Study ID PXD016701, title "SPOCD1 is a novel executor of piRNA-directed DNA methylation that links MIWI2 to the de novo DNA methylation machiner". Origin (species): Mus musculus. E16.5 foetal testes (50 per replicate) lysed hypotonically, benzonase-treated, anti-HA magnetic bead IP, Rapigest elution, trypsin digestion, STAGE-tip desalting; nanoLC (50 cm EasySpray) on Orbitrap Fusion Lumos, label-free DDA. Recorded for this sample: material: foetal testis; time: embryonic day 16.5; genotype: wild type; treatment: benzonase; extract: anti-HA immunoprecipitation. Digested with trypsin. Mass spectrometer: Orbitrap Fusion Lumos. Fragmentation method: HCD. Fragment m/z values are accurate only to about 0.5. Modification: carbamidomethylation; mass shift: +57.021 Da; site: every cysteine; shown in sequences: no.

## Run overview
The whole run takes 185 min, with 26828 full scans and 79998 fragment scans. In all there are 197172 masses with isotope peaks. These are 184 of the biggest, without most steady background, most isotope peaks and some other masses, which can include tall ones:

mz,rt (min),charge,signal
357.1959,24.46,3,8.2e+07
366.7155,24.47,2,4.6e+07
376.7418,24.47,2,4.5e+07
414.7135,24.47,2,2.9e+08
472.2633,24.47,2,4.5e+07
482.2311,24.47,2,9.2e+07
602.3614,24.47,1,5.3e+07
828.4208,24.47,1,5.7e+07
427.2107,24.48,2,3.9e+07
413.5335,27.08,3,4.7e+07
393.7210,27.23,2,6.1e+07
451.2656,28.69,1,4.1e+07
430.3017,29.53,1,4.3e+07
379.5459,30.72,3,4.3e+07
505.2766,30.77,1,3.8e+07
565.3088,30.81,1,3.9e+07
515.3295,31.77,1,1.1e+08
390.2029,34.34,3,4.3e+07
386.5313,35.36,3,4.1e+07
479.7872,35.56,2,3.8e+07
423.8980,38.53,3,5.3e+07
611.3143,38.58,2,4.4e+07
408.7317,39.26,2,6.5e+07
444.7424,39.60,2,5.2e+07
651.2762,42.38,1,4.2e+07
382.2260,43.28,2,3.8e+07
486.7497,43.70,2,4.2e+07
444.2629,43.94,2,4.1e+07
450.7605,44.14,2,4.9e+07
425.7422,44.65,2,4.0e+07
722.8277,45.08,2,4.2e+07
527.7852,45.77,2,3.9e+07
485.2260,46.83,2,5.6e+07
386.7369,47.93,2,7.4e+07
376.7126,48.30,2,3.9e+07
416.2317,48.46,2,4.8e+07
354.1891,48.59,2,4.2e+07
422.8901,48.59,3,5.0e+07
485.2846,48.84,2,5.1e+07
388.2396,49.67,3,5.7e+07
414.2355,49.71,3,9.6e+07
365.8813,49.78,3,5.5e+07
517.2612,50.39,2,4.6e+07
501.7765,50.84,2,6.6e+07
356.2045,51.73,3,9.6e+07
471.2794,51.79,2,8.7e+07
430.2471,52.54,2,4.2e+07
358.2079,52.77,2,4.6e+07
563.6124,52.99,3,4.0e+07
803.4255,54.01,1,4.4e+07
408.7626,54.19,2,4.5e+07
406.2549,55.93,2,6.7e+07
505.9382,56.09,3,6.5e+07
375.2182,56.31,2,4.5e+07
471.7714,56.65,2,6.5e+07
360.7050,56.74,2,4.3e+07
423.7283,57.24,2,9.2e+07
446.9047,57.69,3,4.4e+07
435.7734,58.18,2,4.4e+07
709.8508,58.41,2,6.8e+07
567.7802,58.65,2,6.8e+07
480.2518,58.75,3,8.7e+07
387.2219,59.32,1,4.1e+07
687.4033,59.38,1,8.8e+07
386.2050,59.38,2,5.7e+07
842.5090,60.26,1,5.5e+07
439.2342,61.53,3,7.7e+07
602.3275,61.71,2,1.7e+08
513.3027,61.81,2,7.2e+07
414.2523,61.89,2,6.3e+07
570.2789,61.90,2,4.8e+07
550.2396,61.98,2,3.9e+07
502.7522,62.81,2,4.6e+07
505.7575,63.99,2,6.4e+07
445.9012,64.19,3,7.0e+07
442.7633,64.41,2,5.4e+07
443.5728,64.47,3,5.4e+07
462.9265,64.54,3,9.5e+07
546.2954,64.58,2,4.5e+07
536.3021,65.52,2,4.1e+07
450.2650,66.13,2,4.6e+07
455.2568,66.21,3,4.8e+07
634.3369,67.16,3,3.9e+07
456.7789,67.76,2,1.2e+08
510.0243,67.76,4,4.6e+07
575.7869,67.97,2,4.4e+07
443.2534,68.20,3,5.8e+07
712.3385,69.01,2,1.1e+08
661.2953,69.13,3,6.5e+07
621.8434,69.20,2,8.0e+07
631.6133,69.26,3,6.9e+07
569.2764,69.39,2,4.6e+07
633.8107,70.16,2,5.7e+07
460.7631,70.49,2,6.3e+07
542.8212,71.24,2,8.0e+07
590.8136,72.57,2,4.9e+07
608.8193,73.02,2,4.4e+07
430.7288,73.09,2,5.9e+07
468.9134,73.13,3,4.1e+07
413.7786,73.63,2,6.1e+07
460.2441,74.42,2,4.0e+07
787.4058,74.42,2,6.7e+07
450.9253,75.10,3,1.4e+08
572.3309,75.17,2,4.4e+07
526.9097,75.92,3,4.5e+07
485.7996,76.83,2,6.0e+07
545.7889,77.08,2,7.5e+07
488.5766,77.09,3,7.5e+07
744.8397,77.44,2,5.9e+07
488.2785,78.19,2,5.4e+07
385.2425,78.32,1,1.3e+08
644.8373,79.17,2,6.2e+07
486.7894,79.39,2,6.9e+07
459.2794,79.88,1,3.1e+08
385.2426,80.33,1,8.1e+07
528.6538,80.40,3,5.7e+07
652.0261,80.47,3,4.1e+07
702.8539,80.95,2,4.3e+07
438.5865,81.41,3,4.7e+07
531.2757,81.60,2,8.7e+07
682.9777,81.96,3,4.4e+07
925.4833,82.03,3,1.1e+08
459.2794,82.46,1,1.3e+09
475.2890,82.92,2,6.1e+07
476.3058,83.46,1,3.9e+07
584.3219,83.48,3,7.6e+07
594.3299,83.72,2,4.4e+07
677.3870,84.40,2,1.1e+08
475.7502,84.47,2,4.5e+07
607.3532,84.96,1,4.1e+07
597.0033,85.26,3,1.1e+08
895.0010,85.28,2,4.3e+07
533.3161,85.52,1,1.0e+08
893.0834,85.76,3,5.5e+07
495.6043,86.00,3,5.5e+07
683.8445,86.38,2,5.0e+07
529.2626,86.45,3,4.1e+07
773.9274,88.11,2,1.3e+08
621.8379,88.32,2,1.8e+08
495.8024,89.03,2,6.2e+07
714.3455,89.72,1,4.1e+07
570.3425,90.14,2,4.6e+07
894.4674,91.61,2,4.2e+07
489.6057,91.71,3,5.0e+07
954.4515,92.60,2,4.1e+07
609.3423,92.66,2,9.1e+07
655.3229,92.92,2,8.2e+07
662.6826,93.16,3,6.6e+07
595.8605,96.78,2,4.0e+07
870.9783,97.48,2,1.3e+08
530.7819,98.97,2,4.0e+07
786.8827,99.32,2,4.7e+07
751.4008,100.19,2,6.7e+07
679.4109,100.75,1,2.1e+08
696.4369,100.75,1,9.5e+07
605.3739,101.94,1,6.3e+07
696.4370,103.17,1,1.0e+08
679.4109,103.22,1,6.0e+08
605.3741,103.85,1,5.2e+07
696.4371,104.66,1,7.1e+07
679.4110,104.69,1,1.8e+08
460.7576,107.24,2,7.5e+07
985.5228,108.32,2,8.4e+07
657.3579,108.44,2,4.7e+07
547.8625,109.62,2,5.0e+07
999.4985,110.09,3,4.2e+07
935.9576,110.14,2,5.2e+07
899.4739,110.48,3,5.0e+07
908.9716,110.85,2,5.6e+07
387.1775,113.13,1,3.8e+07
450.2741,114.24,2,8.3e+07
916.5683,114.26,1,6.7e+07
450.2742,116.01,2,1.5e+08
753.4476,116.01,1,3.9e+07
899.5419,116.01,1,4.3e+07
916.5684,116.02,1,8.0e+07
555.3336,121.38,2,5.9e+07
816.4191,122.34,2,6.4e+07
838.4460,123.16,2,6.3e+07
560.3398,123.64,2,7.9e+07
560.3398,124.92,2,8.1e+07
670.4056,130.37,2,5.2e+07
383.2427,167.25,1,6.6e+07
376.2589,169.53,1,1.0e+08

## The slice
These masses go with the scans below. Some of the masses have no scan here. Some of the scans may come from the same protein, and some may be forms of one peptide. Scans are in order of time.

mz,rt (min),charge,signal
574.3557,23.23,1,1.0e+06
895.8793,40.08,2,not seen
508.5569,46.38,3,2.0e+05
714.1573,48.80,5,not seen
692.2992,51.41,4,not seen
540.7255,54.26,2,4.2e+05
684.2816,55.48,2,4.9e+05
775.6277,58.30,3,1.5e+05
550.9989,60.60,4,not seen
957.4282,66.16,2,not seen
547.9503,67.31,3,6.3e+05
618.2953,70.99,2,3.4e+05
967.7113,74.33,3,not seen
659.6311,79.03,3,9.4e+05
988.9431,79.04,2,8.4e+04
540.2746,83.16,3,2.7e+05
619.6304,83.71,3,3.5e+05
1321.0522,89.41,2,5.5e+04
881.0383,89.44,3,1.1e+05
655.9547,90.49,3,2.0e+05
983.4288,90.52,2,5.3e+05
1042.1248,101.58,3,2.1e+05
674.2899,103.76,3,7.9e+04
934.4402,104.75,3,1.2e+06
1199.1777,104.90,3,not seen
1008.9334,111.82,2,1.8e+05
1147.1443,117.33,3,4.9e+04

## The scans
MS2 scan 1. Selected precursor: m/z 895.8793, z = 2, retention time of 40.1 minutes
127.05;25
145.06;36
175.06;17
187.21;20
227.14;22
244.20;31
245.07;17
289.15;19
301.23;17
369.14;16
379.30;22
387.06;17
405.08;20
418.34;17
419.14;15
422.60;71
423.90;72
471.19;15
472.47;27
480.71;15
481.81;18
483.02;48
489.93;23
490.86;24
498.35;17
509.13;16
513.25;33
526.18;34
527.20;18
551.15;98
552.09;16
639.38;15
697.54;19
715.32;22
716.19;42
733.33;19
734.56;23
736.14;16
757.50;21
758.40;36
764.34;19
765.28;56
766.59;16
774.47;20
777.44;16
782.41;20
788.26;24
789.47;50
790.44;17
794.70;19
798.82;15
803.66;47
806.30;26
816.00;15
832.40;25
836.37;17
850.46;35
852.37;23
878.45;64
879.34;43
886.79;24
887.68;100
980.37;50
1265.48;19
Possible sequences:
  SRGPGAPCQDVDECSR 99%
From: Latent-transforming growth factor beta-binding protein 4 (Ltbp4, Q8K4G1)
Peak labels:
m/z 175.06: y1
m/z 227.14: b2-NH3
m/z 244.20: b2
m/z 301.23: b3
m/z 405.08: y3-NH3
m/z 498.35: a6
m/z 509.13: b6-NH3
m/z 526.18: b6
m/z 551.15: y4
m/z 552.09: y4 13C
m/z 697.54: y12^2
m/z 765.28: y6
m/z 774.47: y14^2
m/z 852.37: y15^2
m/z 886.79: precursor-H2O^2
m/z 887.68: precursor-NH3^2
m/z 1265.48: y10

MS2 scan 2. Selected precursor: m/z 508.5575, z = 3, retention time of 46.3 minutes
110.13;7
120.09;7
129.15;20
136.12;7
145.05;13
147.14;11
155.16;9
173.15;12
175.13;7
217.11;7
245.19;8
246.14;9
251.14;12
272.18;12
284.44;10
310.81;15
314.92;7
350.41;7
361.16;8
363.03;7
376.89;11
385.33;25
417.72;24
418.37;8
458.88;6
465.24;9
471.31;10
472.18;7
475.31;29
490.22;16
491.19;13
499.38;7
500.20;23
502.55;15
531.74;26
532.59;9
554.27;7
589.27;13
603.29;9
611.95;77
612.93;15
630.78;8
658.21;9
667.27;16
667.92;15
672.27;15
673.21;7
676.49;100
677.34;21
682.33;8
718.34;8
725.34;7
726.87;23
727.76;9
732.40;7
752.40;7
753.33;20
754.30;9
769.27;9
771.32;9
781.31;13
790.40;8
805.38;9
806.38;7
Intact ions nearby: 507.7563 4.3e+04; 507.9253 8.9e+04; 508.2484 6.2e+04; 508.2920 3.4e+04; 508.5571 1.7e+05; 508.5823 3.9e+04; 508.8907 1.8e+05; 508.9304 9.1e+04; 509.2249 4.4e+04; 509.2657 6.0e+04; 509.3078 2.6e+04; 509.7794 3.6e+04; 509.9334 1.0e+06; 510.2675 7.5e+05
Possible sequences:
  ATECLDVDECRR 99%
From: Latent-transforming growth factor beta-binding protein 4 (Ltbp4, Q8K4G1)
Peak labels:
m/z 145.05: a2
m/z 155.16: b2-H2O
m/z 173.15: b2
m/z 175.13: y1
m/z 310.81: y4^2
m/z 417.72: y6^2
m/z 475.31: y7^2
m/z 531.74: y8^2
m/z 611.95: y9^2
m/z 672.27: b6-H2O
m/z 673.21: b6-H2O 13C
m/z 676.49: y10^2
m/z 726.87: y11^2

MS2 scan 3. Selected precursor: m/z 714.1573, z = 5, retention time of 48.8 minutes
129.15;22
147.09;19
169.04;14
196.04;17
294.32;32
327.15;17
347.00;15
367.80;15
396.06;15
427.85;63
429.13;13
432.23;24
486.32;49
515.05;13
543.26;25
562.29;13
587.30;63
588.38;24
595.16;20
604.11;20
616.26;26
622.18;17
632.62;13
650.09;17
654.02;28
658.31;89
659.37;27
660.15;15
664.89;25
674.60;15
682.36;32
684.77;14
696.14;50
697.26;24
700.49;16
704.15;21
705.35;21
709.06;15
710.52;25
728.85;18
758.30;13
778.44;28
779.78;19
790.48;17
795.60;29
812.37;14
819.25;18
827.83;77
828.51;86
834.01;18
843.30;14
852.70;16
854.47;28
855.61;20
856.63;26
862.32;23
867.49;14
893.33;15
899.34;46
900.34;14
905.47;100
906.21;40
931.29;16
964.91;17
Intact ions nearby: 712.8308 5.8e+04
Possible sequences:
  TPKPGNPSSEESSKEVPSCKQELSEPVATGGKPK 90%
From: Protein FAM193B (Fam193b, Q3U2K0)
Peak labels:
m/z 129.15: y1-H2O
m/z 147.09: y1
m/z 294.32: y6^2
m/z 327.15: b3
m/z 427.85: y9^2
m/z 429.13: y4
m/z 486.32: y5
m/z 587.30: y6
m/z 588.38: y6 13C
m/z 595.16: b6
m/z 658.31: y7
m/z 659.37: y7 13C
m/z 778.44: b15^2
m/z 827.83: b16^2
m/z 854.47: y9
m/z 905.47: b25^3

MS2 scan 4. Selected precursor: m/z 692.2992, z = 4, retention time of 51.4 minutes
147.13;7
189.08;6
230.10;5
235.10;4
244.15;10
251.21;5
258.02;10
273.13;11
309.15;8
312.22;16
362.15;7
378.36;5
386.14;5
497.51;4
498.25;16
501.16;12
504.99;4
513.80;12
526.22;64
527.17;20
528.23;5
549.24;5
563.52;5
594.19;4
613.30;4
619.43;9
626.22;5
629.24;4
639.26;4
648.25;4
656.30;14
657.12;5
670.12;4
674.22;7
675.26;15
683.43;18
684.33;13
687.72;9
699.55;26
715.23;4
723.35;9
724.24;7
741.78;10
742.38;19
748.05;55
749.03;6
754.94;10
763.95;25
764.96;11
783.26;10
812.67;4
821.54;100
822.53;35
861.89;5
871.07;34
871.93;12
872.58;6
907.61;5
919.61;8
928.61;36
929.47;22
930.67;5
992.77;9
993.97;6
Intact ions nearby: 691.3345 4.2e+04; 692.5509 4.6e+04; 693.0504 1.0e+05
Possible sequences:
  SRGPGAPCQDVDECSRSPSPCAYGR 99%
From: Latent-transforming growth factor beta-binding protein 4 (Ltbp4, Q8K4G1)
Peak labels:
m/z 244.15: b2
m/z 273.13: a3
m/z 312.22: b7^2
m/z 362.15: y6^2
m/z 513.80: b10^2
m/z 526.22: b6
m/z 527.17: b6 13C
m/z 619.43: y11^2 or y16^3
m/z 626.22: y5
m/z 699.55: y12^2
m/z 723.35: y6
m/z 748.05: y19^3
m/z 754.94: y13-H2O^2
m/z 763.95: y13^2
m/z 783.26: b8
m/z 821.54: y14^2
m/z 871.07: y15^2
m/z 919.61: y16-H2O^2
m/z 928.61: y16^2
m/z 992.77: y17^2

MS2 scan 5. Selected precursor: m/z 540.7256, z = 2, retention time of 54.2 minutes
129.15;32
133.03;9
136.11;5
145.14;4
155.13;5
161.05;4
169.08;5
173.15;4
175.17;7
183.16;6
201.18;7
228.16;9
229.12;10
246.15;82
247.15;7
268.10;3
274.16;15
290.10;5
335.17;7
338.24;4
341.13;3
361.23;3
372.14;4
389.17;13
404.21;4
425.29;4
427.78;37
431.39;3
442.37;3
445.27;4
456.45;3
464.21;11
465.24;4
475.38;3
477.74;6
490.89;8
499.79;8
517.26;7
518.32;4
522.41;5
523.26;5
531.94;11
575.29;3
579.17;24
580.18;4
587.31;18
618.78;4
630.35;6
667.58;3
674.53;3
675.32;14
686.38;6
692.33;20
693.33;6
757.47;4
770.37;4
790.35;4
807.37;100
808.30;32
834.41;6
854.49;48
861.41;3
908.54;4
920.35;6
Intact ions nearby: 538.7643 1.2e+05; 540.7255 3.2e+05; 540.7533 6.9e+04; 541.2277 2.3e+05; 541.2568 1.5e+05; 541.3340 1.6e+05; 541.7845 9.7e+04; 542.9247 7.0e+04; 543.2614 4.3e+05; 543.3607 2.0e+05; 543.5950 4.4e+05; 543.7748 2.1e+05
Possible sequences:
  CIDIDECR 50%
  CLDIDECR 50%
Mass alone cannot separate the I and L versions.
From: Latent-transforming growth factor beta-binding protein 4 (Ltbp4, Q8K4G1) (or a close relative)
Peak labels (first sequence):
m/z 133.03: a1
m/z 175.17: y1
m/z 246.15: a2
m/z 274.16: b2
m/z 290.10: y4^2
m/z 335.17: y2
m/z 361.23: a3
m/z 389.17: b3
m/z 404.21: y6^2
m/z 464.21: y3
m/z 465.24: y3 13C
m/z 531.94: precursor-H2O^2
m/z 579.17: y4
m/z 580.18: y4 13C
m/z 675.32: y5-NH3
m/z 692.33: y5
m/z 693.33: y5 13C
m/z 790.35: y6-NH3
m/z 807.37: y6
m/z 808.30: y6 13C
m/z 920.35: y7

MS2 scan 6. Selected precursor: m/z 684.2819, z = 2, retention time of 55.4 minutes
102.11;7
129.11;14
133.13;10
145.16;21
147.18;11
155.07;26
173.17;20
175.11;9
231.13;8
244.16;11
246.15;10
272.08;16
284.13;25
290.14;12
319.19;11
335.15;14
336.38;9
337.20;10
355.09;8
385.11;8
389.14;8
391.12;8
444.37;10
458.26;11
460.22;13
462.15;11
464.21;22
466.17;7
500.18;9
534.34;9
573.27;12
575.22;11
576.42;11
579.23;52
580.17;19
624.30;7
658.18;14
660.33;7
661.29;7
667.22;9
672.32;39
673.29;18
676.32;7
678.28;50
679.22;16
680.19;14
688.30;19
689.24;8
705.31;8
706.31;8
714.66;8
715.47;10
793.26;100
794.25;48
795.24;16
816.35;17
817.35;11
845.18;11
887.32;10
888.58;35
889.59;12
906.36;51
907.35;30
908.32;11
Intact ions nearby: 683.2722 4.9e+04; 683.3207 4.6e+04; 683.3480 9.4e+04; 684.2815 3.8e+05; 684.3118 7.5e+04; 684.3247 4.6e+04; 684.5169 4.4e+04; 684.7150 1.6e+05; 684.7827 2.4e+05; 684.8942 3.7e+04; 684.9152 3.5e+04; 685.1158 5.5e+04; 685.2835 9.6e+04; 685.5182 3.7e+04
Possible sequences:
  ATECLDVDECR 99%
From: Latent-transforming growth factor beta-binding protein 4 (Ltbp4, Q8K4G1)
Peak labels:
m/z 145.16: a2
m/z 155.07: b2-H2O
m/z 173.17: b2
m/z 175.11: y1
m/z 284.13: b3-H2O
m/z 335.15: y2
m/z 462.15: b4
m/z 464.21: y3
m/z 575.22: b5
m/z 579.23: y4
m/z 580.17: y4 13C
m/z 660.33: y5-H2O
m/z 672.32: b6-H2O
m/z 673.29: b6-H2O 13C
m/z 678.28: y5
m/z 679.22: y5 13C
m/z 793.26: y6
m/z 794.25: y6 13C
m/z 906.36: y7
m/z 907.35: y7 13C

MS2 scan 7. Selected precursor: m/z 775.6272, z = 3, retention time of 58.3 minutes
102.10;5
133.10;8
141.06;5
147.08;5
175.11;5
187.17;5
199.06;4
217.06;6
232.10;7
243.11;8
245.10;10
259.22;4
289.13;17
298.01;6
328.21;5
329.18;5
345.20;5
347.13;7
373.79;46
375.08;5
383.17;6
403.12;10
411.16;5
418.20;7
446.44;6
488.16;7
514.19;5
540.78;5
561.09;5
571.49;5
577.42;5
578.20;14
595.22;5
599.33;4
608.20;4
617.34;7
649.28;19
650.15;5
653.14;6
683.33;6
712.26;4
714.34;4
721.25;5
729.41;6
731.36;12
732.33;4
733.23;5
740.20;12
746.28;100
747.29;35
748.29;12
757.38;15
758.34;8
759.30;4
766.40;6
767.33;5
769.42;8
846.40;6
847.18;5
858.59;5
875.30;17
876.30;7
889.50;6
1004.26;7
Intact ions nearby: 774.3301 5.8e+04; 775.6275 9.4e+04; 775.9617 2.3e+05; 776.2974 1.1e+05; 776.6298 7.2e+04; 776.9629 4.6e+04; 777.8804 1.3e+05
Possible sequences:
  LECVDNDECADEEPACEGGR 99%
From: Latent-transforming growth factor beta-binding protein 4 (Ltbp4, Q8K4G1)
Peak labels:
m/z 175.11: y1
m/z 232.10: y2
m/z 243.11: b2
m/z 289.13: y3
m/z 373.79: y7^2
m/z 403.12: b3
m/z 418.20: y4
m/z 578.20: y5
m/z 617.34: b5
m/z 649.28: y6
m/z 650.15: y6 13C
m/z 731.36: b6 or y13-H2O^2
m/z 740.20: y13^2
m/z 746.28: y7
m/z 747.29: y7 13C
m/z 846.40: b7
m/z 875.30: y8
m/z 876.30: y8 13C

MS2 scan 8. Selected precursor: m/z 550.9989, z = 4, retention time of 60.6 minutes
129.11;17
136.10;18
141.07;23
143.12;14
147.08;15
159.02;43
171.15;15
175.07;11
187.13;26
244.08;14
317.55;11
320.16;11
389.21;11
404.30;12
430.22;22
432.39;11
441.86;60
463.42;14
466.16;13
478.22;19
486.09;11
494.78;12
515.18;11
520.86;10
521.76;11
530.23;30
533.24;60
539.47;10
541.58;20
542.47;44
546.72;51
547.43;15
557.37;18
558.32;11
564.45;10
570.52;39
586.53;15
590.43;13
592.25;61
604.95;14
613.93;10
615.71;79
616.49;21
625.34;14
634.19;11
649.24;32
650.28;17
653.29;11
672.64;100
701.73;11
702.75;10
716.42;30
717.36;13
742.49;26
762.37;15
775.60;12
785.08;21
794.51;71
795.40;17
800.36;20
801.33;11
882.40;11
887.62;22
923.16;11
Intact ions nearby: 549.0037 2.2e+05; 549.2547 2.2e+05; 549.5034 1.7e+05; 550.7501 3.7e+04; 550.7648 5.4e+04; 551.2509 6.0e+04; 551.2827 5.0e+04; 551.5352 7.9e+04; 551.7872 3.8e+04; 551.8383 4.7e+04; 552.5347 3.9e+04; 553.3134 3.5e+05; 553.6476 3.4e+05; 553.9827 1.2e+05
Possible sequences:
  GEGLAWGVHDCHPCAEHLR 99%
From: Latent-transforming growth factor beta-binding protein 4 (Ltbp4, Q8K4G1)
Peak labels:
m/z 159.02: immonium W
m/z 175.07: y1
m/z 187.13: b2
m/z 244.08: b3
m/z 441.86: y7^2
m/z 546.72: precursor-H2O^4
m/z 590.43: y9^2
m/z 592.25: b11^2 or y14^3
m/z 615.71: y15^3
m/z 625.34: y5
m/z 653.29: b7-H2O or y16^3
m/z 672.64: y17^3
m/z 716.42: y11^2
m/z 794.51: y13^2
m/z 882.40: y7
m/z 887.62: y14^2
m/z 923.16: y15^2

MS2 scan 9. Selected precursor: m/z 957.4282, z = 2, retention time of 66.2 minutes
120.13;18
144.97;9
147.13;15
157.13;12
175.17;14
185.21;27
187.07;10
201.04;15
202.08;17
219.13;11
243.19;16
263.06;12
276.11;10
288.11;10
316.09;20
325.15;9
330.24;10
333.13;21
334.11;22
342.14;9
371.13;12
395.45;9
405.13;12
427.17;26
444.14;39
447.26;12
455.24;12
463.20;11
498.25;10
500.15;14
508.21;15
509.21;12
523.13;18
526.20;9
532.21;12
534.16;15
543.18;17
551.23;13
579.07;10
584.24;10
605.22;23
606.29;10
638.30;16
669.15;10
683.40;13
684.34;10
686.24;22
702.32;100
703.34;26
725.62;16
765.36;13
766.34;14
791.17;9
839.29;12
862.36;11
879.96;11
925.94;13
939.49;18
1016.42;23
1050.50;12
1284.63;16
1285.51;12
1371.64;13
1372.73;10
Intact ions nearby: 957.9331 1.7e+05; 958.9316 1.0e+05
Possible sequences:
  NSNQVSGPNGPCPPGFER 99%
From: Latent-transforming growth factor beta-binding protein 4 (Ltbp4, Q8K4G1)
Peak labels:
m/z 120.13: immonium F
m/z 157.13: y1-H2O
m/z 175.17: y1
m/z 202.08: b2
m/z 288.11: a3
m/z 316.09: b3
m/z 427.17: b4-NH3
m/z 444.14: b4
m/z 508.21: y4
m/z 526.20: b5-NH3
m/z 543.18: b5
m/z 605.22: y5
m/z 606.29: y5 13C
m/z 686.24: y13^2
m/z 702.32: y6
m/z 703.34: y6 13C
m/z 766.34: b8-H2O
m/z 862.36: y7
m/z 1016.42: y9
m/z 1284.63: y12
m/z 1285.51: y12 13C
m/z 1371.64: y13
m/z 1372.73: y13 13C

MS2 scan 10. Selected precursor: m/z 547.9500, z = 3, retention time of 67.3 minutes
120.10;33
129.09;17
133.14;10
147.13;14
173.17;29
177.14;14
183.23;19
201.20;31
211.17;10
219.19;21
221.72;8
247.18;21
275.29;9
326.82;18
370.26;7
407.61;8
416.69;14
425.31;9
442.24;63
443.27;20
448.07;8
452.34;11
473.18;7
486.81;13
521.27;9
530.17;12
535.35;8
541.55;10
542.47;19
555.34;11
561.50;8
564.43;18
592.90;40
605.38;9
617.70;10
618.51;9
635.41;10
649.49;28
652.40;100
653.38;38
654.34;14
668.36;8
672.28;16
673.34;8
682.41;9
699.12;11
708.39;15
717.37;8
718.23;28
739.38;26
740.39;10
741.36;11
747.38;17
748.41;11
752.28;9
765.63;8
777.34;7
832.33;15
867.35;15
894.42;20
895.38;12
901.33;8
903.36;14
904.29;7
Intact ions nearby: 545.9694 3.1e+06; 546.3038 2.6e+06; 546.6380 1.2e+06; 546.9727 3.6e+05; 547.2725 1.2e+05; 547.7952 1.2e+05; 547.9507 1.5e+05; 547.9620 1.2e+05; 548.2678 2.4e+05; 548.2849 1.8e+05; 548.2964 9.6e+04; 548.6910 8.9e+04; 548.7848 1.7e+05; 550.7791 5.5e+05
Possible sequences:
  ELRGSECASPLPGLR 99%
From: Latent-transforming growth factor beta-binding protein 4 (Ltbp4, Q8K4G1)
Peak labels:
m/z 173.17: y3^2
m/z 221.72: y4^2
m/z 326.82: y6^2
m/z 370.26: y7^2
m/z 407.61: b7-H2O^2
m/z 416.69: b7^2
m/z 442.24: y4
m/z 443.27: y4 13C
m/z 452.34: b8^2
m/z 486.81: b9-H2O^2
m/z 535.35: b10-H2O^2
m/z 555.34: y5
m/z 649.49: b12^2
m/z 652.40: y6
m/z 653.38: y6 13C
m/z 672.28: b6
m/z 673.34: b6 13C
m/z 739.38: y7
m/z 740.39: y7 13C
m/z 832.33: b7
m/z 903.36: b8
m/z 904.29: b8 13C

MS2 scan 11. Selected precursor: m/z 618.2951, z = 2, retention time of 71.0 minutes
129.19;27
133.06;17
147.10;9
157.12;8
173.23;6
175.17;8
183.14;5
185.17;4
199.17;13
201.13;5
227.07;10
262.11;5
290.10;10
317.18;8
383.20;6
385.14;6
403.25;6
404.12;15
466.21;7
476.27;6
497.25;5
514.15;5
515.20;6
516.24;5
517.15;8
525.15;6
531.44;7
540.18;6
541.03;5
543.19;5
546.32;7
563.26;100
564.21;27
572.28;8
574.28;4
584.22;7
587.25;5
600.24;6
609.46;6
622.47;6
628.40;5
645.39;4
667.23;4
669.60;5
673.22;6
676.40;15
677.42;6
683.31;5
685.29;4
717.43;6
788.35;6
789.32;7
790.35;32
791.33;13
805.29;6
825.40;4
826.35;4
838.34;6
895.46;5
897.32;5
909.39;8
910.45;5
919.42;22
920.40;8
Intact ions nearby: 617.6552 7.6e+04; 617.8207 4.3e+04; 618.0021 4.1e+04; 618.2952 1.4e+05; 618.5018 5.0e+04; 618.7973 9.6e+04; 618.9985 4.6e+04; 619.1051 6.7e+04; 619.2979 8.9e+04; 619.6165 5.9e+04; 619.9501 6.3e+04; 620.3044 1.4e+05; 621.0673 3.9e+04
Possible sequences:
  GVCENLPGSFR 99%
From: Latent-transforming growth factor beta-binding protein 4 (Ltbp4, Q8K4G1)
Peak labels:
m/z 129.19: a2
m/z 175.17: y1
m/z 317.18: b3
m/z 466.21: y4
m/z 543.19: b5-NH3
m/z 546.32: y5-NH3
m/z 563.26: y5
m/z 564.21: y5 13C
m/z 673.22: b6
m/z 676.40: y6
m/z 677.42: y6 13C
m/z 790.35: y7
m/z 791.33: y7 13C
m/z 897.32: b9-NH3
m/z 919.42: y8
m/z 920.40: y8 13C

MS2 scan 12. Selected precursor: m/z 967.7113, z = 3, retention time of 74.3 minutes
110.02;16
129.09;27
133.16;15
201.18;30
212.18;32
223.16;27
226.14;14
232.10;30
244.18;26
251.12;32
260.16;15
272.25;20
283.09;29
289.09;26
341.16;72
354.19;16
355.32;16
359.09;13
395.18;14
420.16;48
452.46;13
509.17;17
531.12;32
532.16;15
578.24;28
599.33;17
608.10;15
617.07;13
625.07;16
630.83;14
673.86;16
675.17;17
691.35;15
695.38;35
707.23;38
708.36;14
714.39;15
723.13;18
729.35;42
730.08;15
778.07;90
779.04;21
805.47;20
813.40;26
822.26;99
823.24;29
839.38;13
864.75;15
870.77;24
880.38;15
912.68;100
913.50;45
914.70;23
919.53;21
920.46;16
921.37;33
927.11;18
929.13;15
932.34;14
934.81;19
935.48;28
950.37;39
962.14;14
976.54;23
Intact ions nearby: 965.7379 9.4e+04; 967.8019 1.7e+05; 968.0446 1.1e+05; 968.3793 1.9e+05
Possible sequences:
  CVCPTGFQPNAAGSECEDVDECENR 90%
From: Latent-transforming growth factor beta-binding protein 4 (Ltbp4, Q8K4G1)
Peak labels:
m/z 232.10: a2
m/z 260.16: b2
m/z 289.09: y2
m/z 354.19: y5^2
m/z 420.16: b3
m/z 578.24: y4
m/z 675.17: b6
m/z 707.23: y5
m/z 708.36: y5 13C
m/z 822.26: y6 or b7
m/z 870.77: y15^2
m/z 921.37: y7
m/z 932.34: b8-H2O
m/z 950.37: b8
m/z 976.54: y17^2

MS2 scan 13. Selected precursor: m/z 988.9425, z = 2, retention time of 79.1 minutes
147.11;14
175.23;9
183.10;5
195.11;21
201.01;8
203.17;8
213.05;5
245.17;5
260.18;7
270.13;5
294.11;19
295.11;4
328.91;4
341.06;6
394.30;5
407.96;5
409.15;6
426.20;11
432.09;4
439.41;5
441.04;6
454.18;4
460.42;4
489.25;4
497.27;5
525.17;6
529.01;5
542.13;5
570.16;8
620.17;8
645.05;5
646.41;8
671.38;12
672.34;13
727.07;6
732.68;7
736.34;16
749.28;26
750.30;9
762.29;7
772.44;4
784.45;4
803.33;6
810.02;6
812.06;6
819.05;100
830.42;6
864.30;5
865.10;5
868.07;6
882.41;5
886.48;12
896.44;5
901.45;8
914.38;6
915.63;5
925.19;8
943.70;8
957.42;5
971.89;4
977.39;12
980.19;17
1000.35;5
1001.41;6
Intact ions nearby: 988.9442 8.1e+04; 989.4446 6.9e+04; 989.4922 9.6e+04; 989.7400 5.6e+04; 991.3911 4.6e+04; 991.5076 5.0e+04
Possible sequences:
  AGPDLASCLDIDECRER 99%
From: Latent-transforming growth factor beta-binding protein 4 (Ltbp4, Q8K4G1)
Peak labels:
m/z 175.23: y1
m/z 341.06: b4
m/z 426.20: a5
m/z 454.18: b5
m/z 460.42: y3
m/z 497.27: a6
m/z 525.17: b6
m/z 620.17: y4
m/z 749.28: y5
m/z 750.30: y5 13C
m/z 772.44: b8
m/z 819.05: y13^2
m/z 864.30: y6
m/z 925.19: y15^2
m/z 977.39: y7
m/z 980.19: precursor-H2O^2
m/z 1000.35: b10

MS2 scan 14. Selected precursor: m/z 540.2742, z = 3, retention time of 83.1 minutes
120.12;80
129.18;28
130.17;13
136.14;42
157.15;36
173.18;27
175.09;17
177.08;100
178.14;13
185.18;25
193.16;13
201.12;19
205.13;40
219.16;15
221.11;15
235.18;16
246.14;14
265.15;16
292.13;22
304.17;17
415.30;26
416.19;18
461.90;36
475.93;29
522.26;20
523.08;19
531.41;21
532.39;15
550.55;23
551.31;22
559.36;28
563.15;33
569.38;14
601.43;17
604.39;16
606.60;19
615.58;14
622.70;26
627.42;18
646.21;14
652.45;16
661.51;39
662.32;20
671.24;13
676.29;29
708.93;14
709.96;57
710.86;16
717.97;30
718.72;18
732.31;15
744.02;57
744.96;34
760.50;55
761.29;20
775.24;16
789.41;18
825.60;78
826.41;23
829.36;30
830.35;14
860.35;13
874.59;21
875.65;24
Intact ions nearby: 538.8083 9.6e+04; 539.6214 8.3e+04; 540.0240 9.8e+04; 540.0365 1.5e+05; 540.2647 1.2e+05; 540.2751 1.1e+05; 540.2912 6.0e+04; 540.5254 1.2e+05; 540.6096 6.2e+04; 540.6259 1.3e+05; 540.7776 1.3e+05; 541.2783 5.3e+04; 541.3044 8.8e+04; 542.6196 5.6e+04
Possible sequences:
  VTGMLKDVEDDLQR 99%
From: N-alpha-acetyltransferase 35, NatC auxiliary subunit (Naa35, Q6PHQ8)
Peak labels:
m/z 157.15: y1-H2O
m/z 173.18: a2
m/z 175.09: y1
m/z 201.12: b2
m/z 531.41: y4
m/z 559.36: y9^2
m/z 646.21: y5
m/z 709.96: y12^2
m/z 760.50: y13^2
m/z 775.24: y6
m/z 874.59: y7

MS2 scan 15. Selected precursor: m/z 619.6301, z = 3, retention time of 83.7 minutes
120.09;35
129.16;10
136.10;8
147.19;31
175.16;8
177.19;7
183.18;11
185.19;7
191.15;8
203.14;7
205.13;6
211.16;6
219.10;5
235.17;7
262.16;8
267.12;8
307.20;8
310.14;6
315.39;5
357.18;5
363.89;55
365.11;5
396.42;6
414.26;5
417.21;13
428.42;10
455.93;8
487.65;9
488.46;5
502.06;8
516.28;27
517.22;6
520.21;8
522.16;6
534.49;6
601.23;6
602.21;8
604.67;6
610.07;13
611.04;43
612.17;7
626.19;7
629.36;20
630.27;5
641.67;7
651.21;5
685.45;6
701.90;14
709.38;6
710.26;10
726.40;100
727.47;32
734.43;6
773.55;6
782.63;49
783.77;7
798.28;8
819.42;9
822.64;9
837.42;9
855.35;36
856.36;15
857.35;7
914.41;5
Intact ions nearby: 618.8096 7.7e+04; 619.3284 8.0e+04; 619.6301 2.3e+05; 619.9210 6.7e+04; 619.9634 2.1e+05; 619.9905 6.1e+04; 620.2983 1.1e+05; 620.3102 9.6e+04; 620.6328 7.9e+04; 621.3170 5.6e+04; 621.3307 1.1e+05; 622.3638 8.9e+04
Possible sequences:
  GDHPIMM[+15.9949]GFEPLVNQR 80%
  GDHPIM[+15.9949]MGFEPLVNQR 20%
Localization is not certain.
From: N-alpha-acetyltransferase 35, NatC auxiliary subunit (Naa35, Q6PHQ8)
Peak labels (first sequence):
m/z 120.09: immonium F
m/z 175.16: y1
m/z 310.14: b3
m/z 363.89: y6^2
m/z 417.21: y3
m/z 428.42: b8^2 or y7^2
m/z 516.28: y4
m/z 517.22: y4 13C
m/z 520.21: b5
m/z 629.36: y5
m/z 630.27: y5 13C
m/z 651.21: b6
m/z 709.38: y6-NH3
m/z 726.40: y6
m/z 727.47: y6 13C
m/z 798.28: b7
m/z 837.42: y7-H2O
m/z 855.35: b8 or y7

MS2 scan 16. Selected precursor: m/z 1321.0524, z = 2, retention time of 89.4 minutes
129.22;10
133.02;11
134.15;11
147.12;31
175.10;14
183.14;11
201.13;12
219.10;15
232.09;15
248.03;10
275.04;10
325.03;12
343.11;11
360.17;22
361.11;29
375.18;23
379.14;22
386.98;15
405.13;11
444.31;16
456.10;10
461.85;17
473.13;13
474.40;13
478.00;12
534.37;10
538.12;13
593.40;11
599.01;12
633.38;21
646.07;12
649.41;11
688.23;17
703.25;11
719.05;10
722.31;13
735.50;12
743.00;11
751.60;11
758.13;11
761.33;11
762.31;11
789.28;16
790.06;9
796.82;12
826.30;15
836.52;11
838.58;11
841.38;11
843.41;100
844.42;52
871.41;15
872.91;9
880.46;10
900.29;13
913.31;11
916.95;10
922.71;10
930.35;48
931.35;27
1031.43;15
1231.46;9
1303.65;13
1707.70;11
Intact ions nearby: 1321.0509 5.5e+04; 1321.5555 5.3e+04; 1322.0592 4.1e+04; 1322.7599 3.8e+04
Possible sequences:
  MSCVDVNECDEAEATSPLCINAR 99%
From: a variant or close relative of Latent-transforming growth factor beta-binding protein 4 (Ltbp4, Q8K4G1)
Peak labels:
m/z 175.10: y1
m/z 201.13: b2-H2O
m/z 219.10: b2
m/z 343.11: y3-NH3
m/z 360.17: y3
m/z 361.11: b3-H2O
m/z 379.14: b3
m/z 473.13: y4
m/z 478.00: b4
m/z 593.40: b5
m/z 633.38: y5
m/z 789.28: b7-NH3
m/z 843.41: y7
m/z 844.42: y7 13C
m/z 930.35: y8
m/z 931.35: y8 13C
m/z 1031.43: y9
m/z 1231.46: y11

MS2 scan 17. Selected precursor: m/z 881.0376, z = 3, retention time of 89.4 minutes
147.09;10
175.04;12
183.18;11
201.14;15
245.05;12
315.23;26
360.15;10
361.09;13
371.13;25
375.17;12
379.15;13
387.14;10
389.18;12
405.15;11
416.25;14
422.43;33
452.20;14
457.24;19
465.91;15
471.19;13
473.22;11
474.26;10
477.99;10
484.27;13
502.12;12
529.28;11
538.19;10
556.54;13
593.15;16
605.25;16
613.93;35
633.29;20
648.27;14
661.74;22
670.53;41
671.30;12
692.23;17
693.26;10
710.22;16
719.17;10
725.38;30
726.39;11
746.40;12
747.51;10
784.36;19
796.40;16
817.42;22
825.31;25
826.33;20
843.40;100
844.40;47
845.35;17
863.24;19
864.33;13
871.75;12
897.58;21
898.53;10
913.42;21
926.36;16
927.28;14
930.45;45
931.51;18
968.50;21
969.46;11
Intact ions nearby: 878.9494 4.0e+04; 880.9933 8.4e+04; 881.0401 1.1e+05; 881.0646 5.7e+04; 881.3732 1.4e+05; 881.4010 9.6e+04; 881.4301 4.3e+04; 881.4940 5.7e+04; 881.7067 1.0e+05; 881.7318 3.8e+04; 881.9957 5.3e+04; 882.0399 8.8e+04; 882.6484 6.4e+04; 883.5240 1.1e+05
The same neutral mass as scan 16, in a different charge state and at about the same time. Shared peaks include that scan's b3, b5, y1, y3, y4, y5, y7 and y8.
Possible sequences:
  MSCVDVNECDEAEATSPLCINAR 99%
From: a variant or close relative of Latent-transforming growth factor beta-binding protein 4 (Ltbp4, Q8K4G1)
Peak labels:
m/z 175.04: y1
m/z 360.15: y3
m/z 361.09: b3-H2O
m/z 379.15: b3
m/z 422.43: y7^2
m/z 473.22: y4
m/z 593.15: b5
m/z 633.29: y5
m/z 670.53: b11^2
m/z 692.23: b6
m/z 746.40: y6
m/z 843.40: y7
m/z 844.40: y7 13C
m/z 913.42: y8-NH3
m/z 930.45: y8
m/z 931.51: y8 13C

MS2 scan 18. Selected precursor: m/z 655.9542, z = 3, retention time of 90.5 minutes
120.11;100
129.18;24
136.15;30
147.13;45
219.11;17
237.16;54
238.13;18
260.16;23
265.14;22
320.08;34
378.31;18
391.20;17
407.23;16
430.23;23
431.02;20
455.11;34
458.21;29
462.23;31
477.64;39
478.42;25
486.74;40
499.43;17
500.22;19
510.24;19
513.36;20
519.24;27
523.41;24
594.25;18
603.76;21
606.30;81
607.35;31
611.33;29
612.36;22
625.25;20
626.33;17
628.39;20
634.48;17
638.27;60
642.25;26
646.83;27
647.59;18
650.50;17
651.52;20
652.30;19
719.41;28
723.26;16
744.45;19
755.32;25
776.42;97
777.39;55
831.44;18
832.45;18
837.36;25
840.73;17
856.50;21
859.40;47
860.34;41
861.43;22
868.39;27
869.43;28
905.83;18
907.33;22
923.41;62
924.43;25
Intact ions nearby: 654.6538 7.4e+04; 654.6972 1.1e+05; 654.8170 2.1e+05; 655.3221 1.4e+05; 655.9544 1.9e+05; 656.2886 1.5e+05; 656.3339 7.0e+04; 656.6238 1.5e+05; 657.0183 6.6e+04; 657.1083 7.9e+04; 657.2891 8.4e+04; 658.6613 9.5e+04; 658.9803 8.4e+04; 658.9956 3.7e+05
Possible sequences:
  FGDYQCNSAM[+15.9949]GISQMLK 99%
From: Arginine--tRNA ligase, cytoplasmic (Rars1, Q9D0I9)
Peak labels:
m/z 120.11: immonium F
m/z 136.15: immonium Y
m/z 147.13: y1
m/z 260.16: y2
m/z 320.08: b3
m/z 391.20: y3
m/z 462.23: y8^2
m/z 477.64: b8-H2O^2
m/z 486.74: b8^2
m/z 513.36: b9-H2O^2
m/z 519.24: y4
m/z 594.25: b5-NH3
m/z 606.30: y5
m/z 607.35: y5 13C
m/z 611.33: b5
m/z 719.41: y6
m/z 776.42: y7
m/z 777.39: y7 13C
m/z 923.41: y8
m/z 924.43: y8 13C

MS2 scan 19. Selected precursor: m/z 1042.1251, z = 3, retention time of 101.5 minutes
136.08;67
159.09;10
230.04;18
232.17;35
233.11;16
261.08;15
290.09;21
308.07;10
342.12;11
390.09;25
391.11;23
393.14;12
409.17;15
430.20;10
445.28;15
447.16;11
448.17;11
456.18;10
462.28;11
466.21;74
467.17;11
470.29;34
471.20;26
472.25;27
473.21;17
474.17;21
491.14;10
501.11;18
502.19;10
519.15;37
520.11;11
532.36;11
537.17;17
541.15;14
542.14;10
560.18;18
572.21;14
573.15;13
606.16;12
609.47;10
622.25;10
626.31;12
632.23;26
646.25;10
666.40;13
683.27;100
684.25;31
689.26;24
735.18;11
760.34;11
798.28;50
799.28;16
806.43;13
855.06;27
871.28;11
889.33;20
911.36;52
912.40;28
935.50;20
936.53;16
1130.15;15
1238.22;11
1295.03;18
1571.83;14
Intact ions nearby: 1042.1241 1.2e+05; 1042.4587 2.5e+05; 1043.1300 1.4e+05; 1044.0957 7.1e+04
Possible sequences:
  GSYTGALSEPYEGLEAEECGILDGCPHGR 90%
From: Latent-transforming growth factor beta-binding protein 4 (Ltbp4, Q8K4G1)
Peak labels:
m/z 136.08: immonium Y
m/z 232.17: y2
m/z 290.09: b3-H2O
m/z 308.07: b3
m/z 342.12: y6^2
m/z 409.17: b4
m/z 448.17: b5-H2O or y4-H2O
m/z 456.18: y8^2
m/z 466.21: y4
m/z 467.17: y4 13C
m/z 519.15: b6-H2O
m/z 520.11: b6-H2O 13C
m/z 537.17: b6
m/z 622.25: a7
m/z 626.31: y5
m/z 632.23: b7-H2O
m/z 683.27: y6
m/z 684.25: y6 13C
m/z 798.28: y7
m/z 799.28: y7 13C
m/z 911.36: y8
m/z 912.40: y8 13C
m/z 935.50: y17^2
m/z 1130.15: y20^2
m/z 1238.22: y22^2
m/z 1295.03: y23^2

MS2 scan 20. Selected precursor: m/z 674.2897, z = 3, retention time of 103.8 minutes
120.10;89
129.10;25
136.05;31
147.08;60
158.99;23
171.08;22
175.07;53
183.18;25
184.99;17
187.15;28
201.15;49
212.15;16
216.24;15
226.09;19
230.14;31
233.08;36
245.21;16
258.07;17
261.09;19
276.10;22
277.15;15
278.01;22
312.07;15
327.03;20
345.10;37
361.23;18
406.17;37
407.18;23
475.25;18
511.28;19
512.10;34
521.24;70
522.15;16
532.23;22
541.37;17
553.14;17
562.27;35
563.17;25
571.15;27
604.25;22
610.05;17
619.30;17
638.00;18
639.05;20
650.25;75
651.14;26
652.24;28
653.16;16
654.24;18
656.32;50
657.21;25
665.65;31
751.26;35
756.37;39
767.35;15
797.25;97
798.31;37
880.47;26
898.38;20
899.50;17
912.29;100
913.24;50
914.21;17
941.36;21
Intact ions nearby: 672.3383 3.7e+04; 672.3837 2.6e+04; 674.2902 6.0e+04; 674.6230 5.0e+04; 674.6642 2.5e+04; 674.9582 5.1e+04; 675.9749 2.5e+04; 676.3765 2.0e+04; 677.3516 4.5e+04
Possible sequences:
  SSTSW[+3.9949]VDITQDFEDACR 90%
From: N-alpha-acetyltransferase 35, NatC auxiliary subunit (Naa35, Q6PHQ8)
Peak labels:
m/z 120.10: immonium F
m/z 147.08: a2
m/z 175.07: y1 or b2
m/z 258.07: b3-H2O
m/z 261.09: y4^2
m/z 276.10: b3
m/z 345.10: b4-H2O
m/z 406.17: y3
m/z 521.24: y4
m/z 522.15: y4 13C
m/z 553.14: b5
m/z 571.15: y9^2
m/z 650.25: y5
m/z 651.14: y5 13C
m/z 652.24: b6
m/z 751.26: b13^2
m/z 767.35: b7
m/z 797.25: y6
m/z 798.31: y6 13C
m/z 880.47: b8
m/z 912.29: y7
m/z 913.24: y7 13C

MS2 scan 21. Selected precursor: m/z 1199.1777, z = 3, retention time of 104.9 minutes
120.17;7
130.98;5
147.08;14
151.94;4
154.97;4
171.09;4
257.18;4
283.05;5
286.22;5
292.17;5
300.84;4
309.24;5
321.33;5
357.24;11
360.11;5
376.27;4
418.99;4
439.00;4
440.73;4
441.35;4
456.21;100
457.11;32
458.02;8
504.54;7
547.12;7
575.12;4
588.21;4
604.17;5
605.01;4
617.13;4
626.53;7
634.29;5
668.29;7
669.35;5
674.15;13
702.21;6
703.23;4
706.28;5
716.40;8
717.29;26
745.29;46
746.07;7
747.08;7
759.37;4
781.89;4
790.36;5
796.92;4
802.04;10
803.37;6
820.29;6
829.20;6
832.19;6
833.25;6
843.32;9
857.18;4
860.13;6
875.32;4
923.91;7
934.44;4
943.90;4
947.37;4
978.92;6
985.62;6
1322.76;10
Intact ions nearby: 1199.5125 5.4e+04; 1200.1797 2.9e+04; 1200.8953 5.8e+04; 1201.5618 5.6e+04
Possible sequences:
  REAPYGAPPFDMPDFEDDGGPYGESETPDPPSR 90%
From: Latent-transforming growth factor beta-binding protein 4 (Ltbp4, Q8K4G1)
Peak labels:
m/z 120.17: immonium F
m/z 309.24: b5^2
m/z 357.24: b3
m/z 456.21: y4
m/z 457.11: y4 13C
m/z 668.29: y6
m/z 674.15: b6
m/z 716.40: y13^2
m/z 717.29: a7
m/z 745.29: b7
m/z 943.90: y18-H2O^2

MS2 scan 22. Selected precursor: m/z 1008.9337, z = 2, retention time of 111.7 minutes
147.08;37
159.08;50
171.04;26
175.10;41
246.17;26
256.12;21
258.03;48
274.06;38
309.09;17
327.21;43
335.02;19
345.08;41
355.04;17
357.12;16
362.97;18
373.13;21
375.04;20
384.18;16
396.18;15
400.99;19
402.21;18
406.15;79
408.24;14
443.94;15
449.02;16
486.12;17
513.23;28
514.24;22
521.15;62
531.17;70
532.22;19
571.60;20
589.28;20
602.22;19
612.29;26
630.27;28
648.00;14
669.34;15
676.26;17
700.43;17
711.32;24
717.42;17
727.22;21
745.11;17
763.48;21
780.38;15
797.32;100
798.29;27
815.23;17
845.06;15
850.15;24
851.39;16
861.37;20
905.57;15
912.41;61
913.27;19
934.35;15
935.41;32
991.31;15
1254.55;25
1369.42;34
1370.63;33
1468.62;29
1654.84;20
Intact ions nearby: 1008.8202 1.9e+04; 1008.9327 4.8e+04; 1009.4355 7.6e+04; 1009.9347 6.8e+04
Relative to scan 20, the neutral mass is about 3.99 Da lighter. Shared peaks include scan 20's y3, y4, y6 and y7.
Possible sequences:
  SSTSWVDITQDFEDACR 99%
From: N-alpha-acetyltransferase 35, NatC auxiliary subunit (Naa35, Q6PHQ8)
Peak labels:
m/z 147.08: a2
m/z 159.08: immonium W
m/z 175.10: y1 or b2
m/z 258.03: b3-H2O
m/z 335.02: y2 or a4
m/z 345.08: b4-H2O
m/z 406.15: y3
m/z 521.15: y4
m/z 531.17: b5-H2O
m/z 532.22: b5-H2O 13C
m/z 630.27: b6-H2O
m/z 676.26: y11-H2O^2
m/z 780.38: y6-NH3
m/z 797.32: y6
m/z 798.29: y6 13C
m/z 912.41: y7
m/z 913.27: y7 13C
m/z 1254.55: y10
m/z 1369.42: y11
m/z 1468.62: y12
m/z 1654.84: y13

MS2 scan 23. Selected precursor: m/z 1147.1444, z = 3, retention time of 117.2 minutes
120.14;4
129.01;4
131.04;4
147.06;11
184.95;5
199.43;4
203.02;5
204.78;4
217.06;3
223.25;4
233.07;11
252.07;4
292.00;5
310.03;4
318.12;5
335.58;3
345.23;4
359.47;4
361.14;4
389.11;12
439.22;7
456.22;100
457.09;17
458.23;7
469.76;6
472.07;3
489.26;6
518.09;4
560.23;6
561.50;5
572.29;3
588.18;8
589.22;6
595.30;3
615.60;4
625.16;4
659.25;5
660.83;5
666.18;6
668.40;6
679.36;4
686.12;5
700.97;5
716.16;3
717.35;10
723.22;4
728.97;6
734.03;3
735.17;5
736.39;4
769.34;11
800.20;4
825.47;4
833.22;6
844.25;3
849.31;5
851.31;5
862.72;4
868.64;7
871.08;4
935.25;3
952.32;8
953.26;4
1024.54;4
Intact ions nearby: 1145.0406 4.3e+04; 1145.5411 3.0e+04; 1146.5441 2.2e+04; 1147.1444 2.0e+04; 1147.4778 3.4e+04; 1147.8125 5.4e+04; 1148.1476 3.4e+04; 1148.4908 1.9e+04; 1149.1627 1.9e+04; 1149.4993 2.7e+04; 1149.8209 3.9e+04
Possible sequences:
  EAPYGAPPFDMPDFEDDGGPYGESETPDPPSR 90%
From: Latent-transforming growth factor beta-binding protein 4 (Ltbp4, Q8K4G1)
Peak labels:
m/z 120.14: immonium F
m/z 456.22: y4
m/z 457.09: y4 13C
m/z 518.09: b5
m/z 769.34: y7

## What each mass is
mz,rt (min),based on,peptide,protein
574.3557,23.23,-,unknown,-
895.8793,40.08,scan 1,SRGPGAPCQDVDECSR,Ltbp4
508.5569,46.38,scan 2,ATECLDVDECRR,Ltbp4
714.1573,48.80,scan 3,TPKPGNPSSEESSKEVPSCKQELSEPVATGGKPK,Fam193b
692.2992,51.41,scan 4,SRGPGAPCQDVDECSRSPSPCAYGR,Ltbp4
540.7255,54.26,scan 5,CIDIDECR (I or L uncertain),Ltbp4 (or a close relative)
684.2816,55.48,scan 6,ATECLDVDECR,Ltbp4
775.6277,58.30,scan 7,LECVDNDECADEEPACEGGR,Ltbp4
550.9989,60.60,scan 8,GEGLAWGVHDCHPCAEHLR,Ltbp4
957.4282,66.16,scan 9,NSNQVSGPNGPCPPGFER,Ltbp4
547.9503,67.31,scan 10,ELRGSECASPLPGLR,Ltbp4
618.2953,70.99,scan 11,GVCENLPGSFR,Ltbp4
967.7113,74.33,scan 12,CVCPTGFQPNAAGSECEDVDECENR,Ltbp4
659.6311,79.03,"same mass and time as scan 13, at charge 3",AGPDLASCLDIDECRER,Ltbp4
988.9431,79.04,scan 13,AGPDLASCLDIDECRER,Ltbp4
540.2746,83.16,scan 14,VTGMLKDVEDDLQR,Naa35
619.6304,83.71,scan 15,GDHPIMM[+15.9949]GFEPLVNQR (site uncertain),Naa35
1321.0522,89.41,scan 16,MSCVDVNECDEAEATSPLCINAR,a variant or close relative of Ltbp4
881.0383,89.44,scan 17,MSCVDVNECDEAEATSPLCINAR,a variant or close relative of Ltbp4
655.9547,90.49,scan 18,FGDYQCNSAM[+15.9949]GISQMLK,Rars1
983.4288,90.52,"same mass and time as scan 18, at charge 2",FGDYQCNSAM[+15.9949]GISQMLK,Rars1
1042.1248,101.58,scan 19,GSYTGALSEPYEGLEAEECGILDGCPHGR,Ltbp4
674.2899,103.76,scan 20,SSTSW[+3.9949]VDITQDFEDACR,Naa35
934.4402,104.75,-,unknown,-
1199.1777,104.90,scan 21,REAPYGAPPFDMPDFEDDGGPYGESETPDPPSR,Ltbp4
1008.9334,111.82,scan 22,SSTSWVDITQDFEDACR,Naa35
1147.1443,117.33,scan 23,EAPYGAPPFDMPDFEDDGGPYGESETPDPPSR,Ltbp4

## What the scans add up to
- Scans 1, 2, 4, 5, 6, 7, 8, 9, 10, 11, 12, 13, 16, 17, 19, 21 and 23: 16 peptides of Latent-transforming growth factor beta-binding protein 4 (Ltbp4, Q8K4G1) or of its close relatives.
- Scans 14, 15, 20 and 22: 3 peptides of N-alpha-acetyltransferase 35, NatC auxiliary subunit (Naa35, Q6PHQ8). These scans cover residues 25-41, 193-206 and 292-307 of its 725 residues.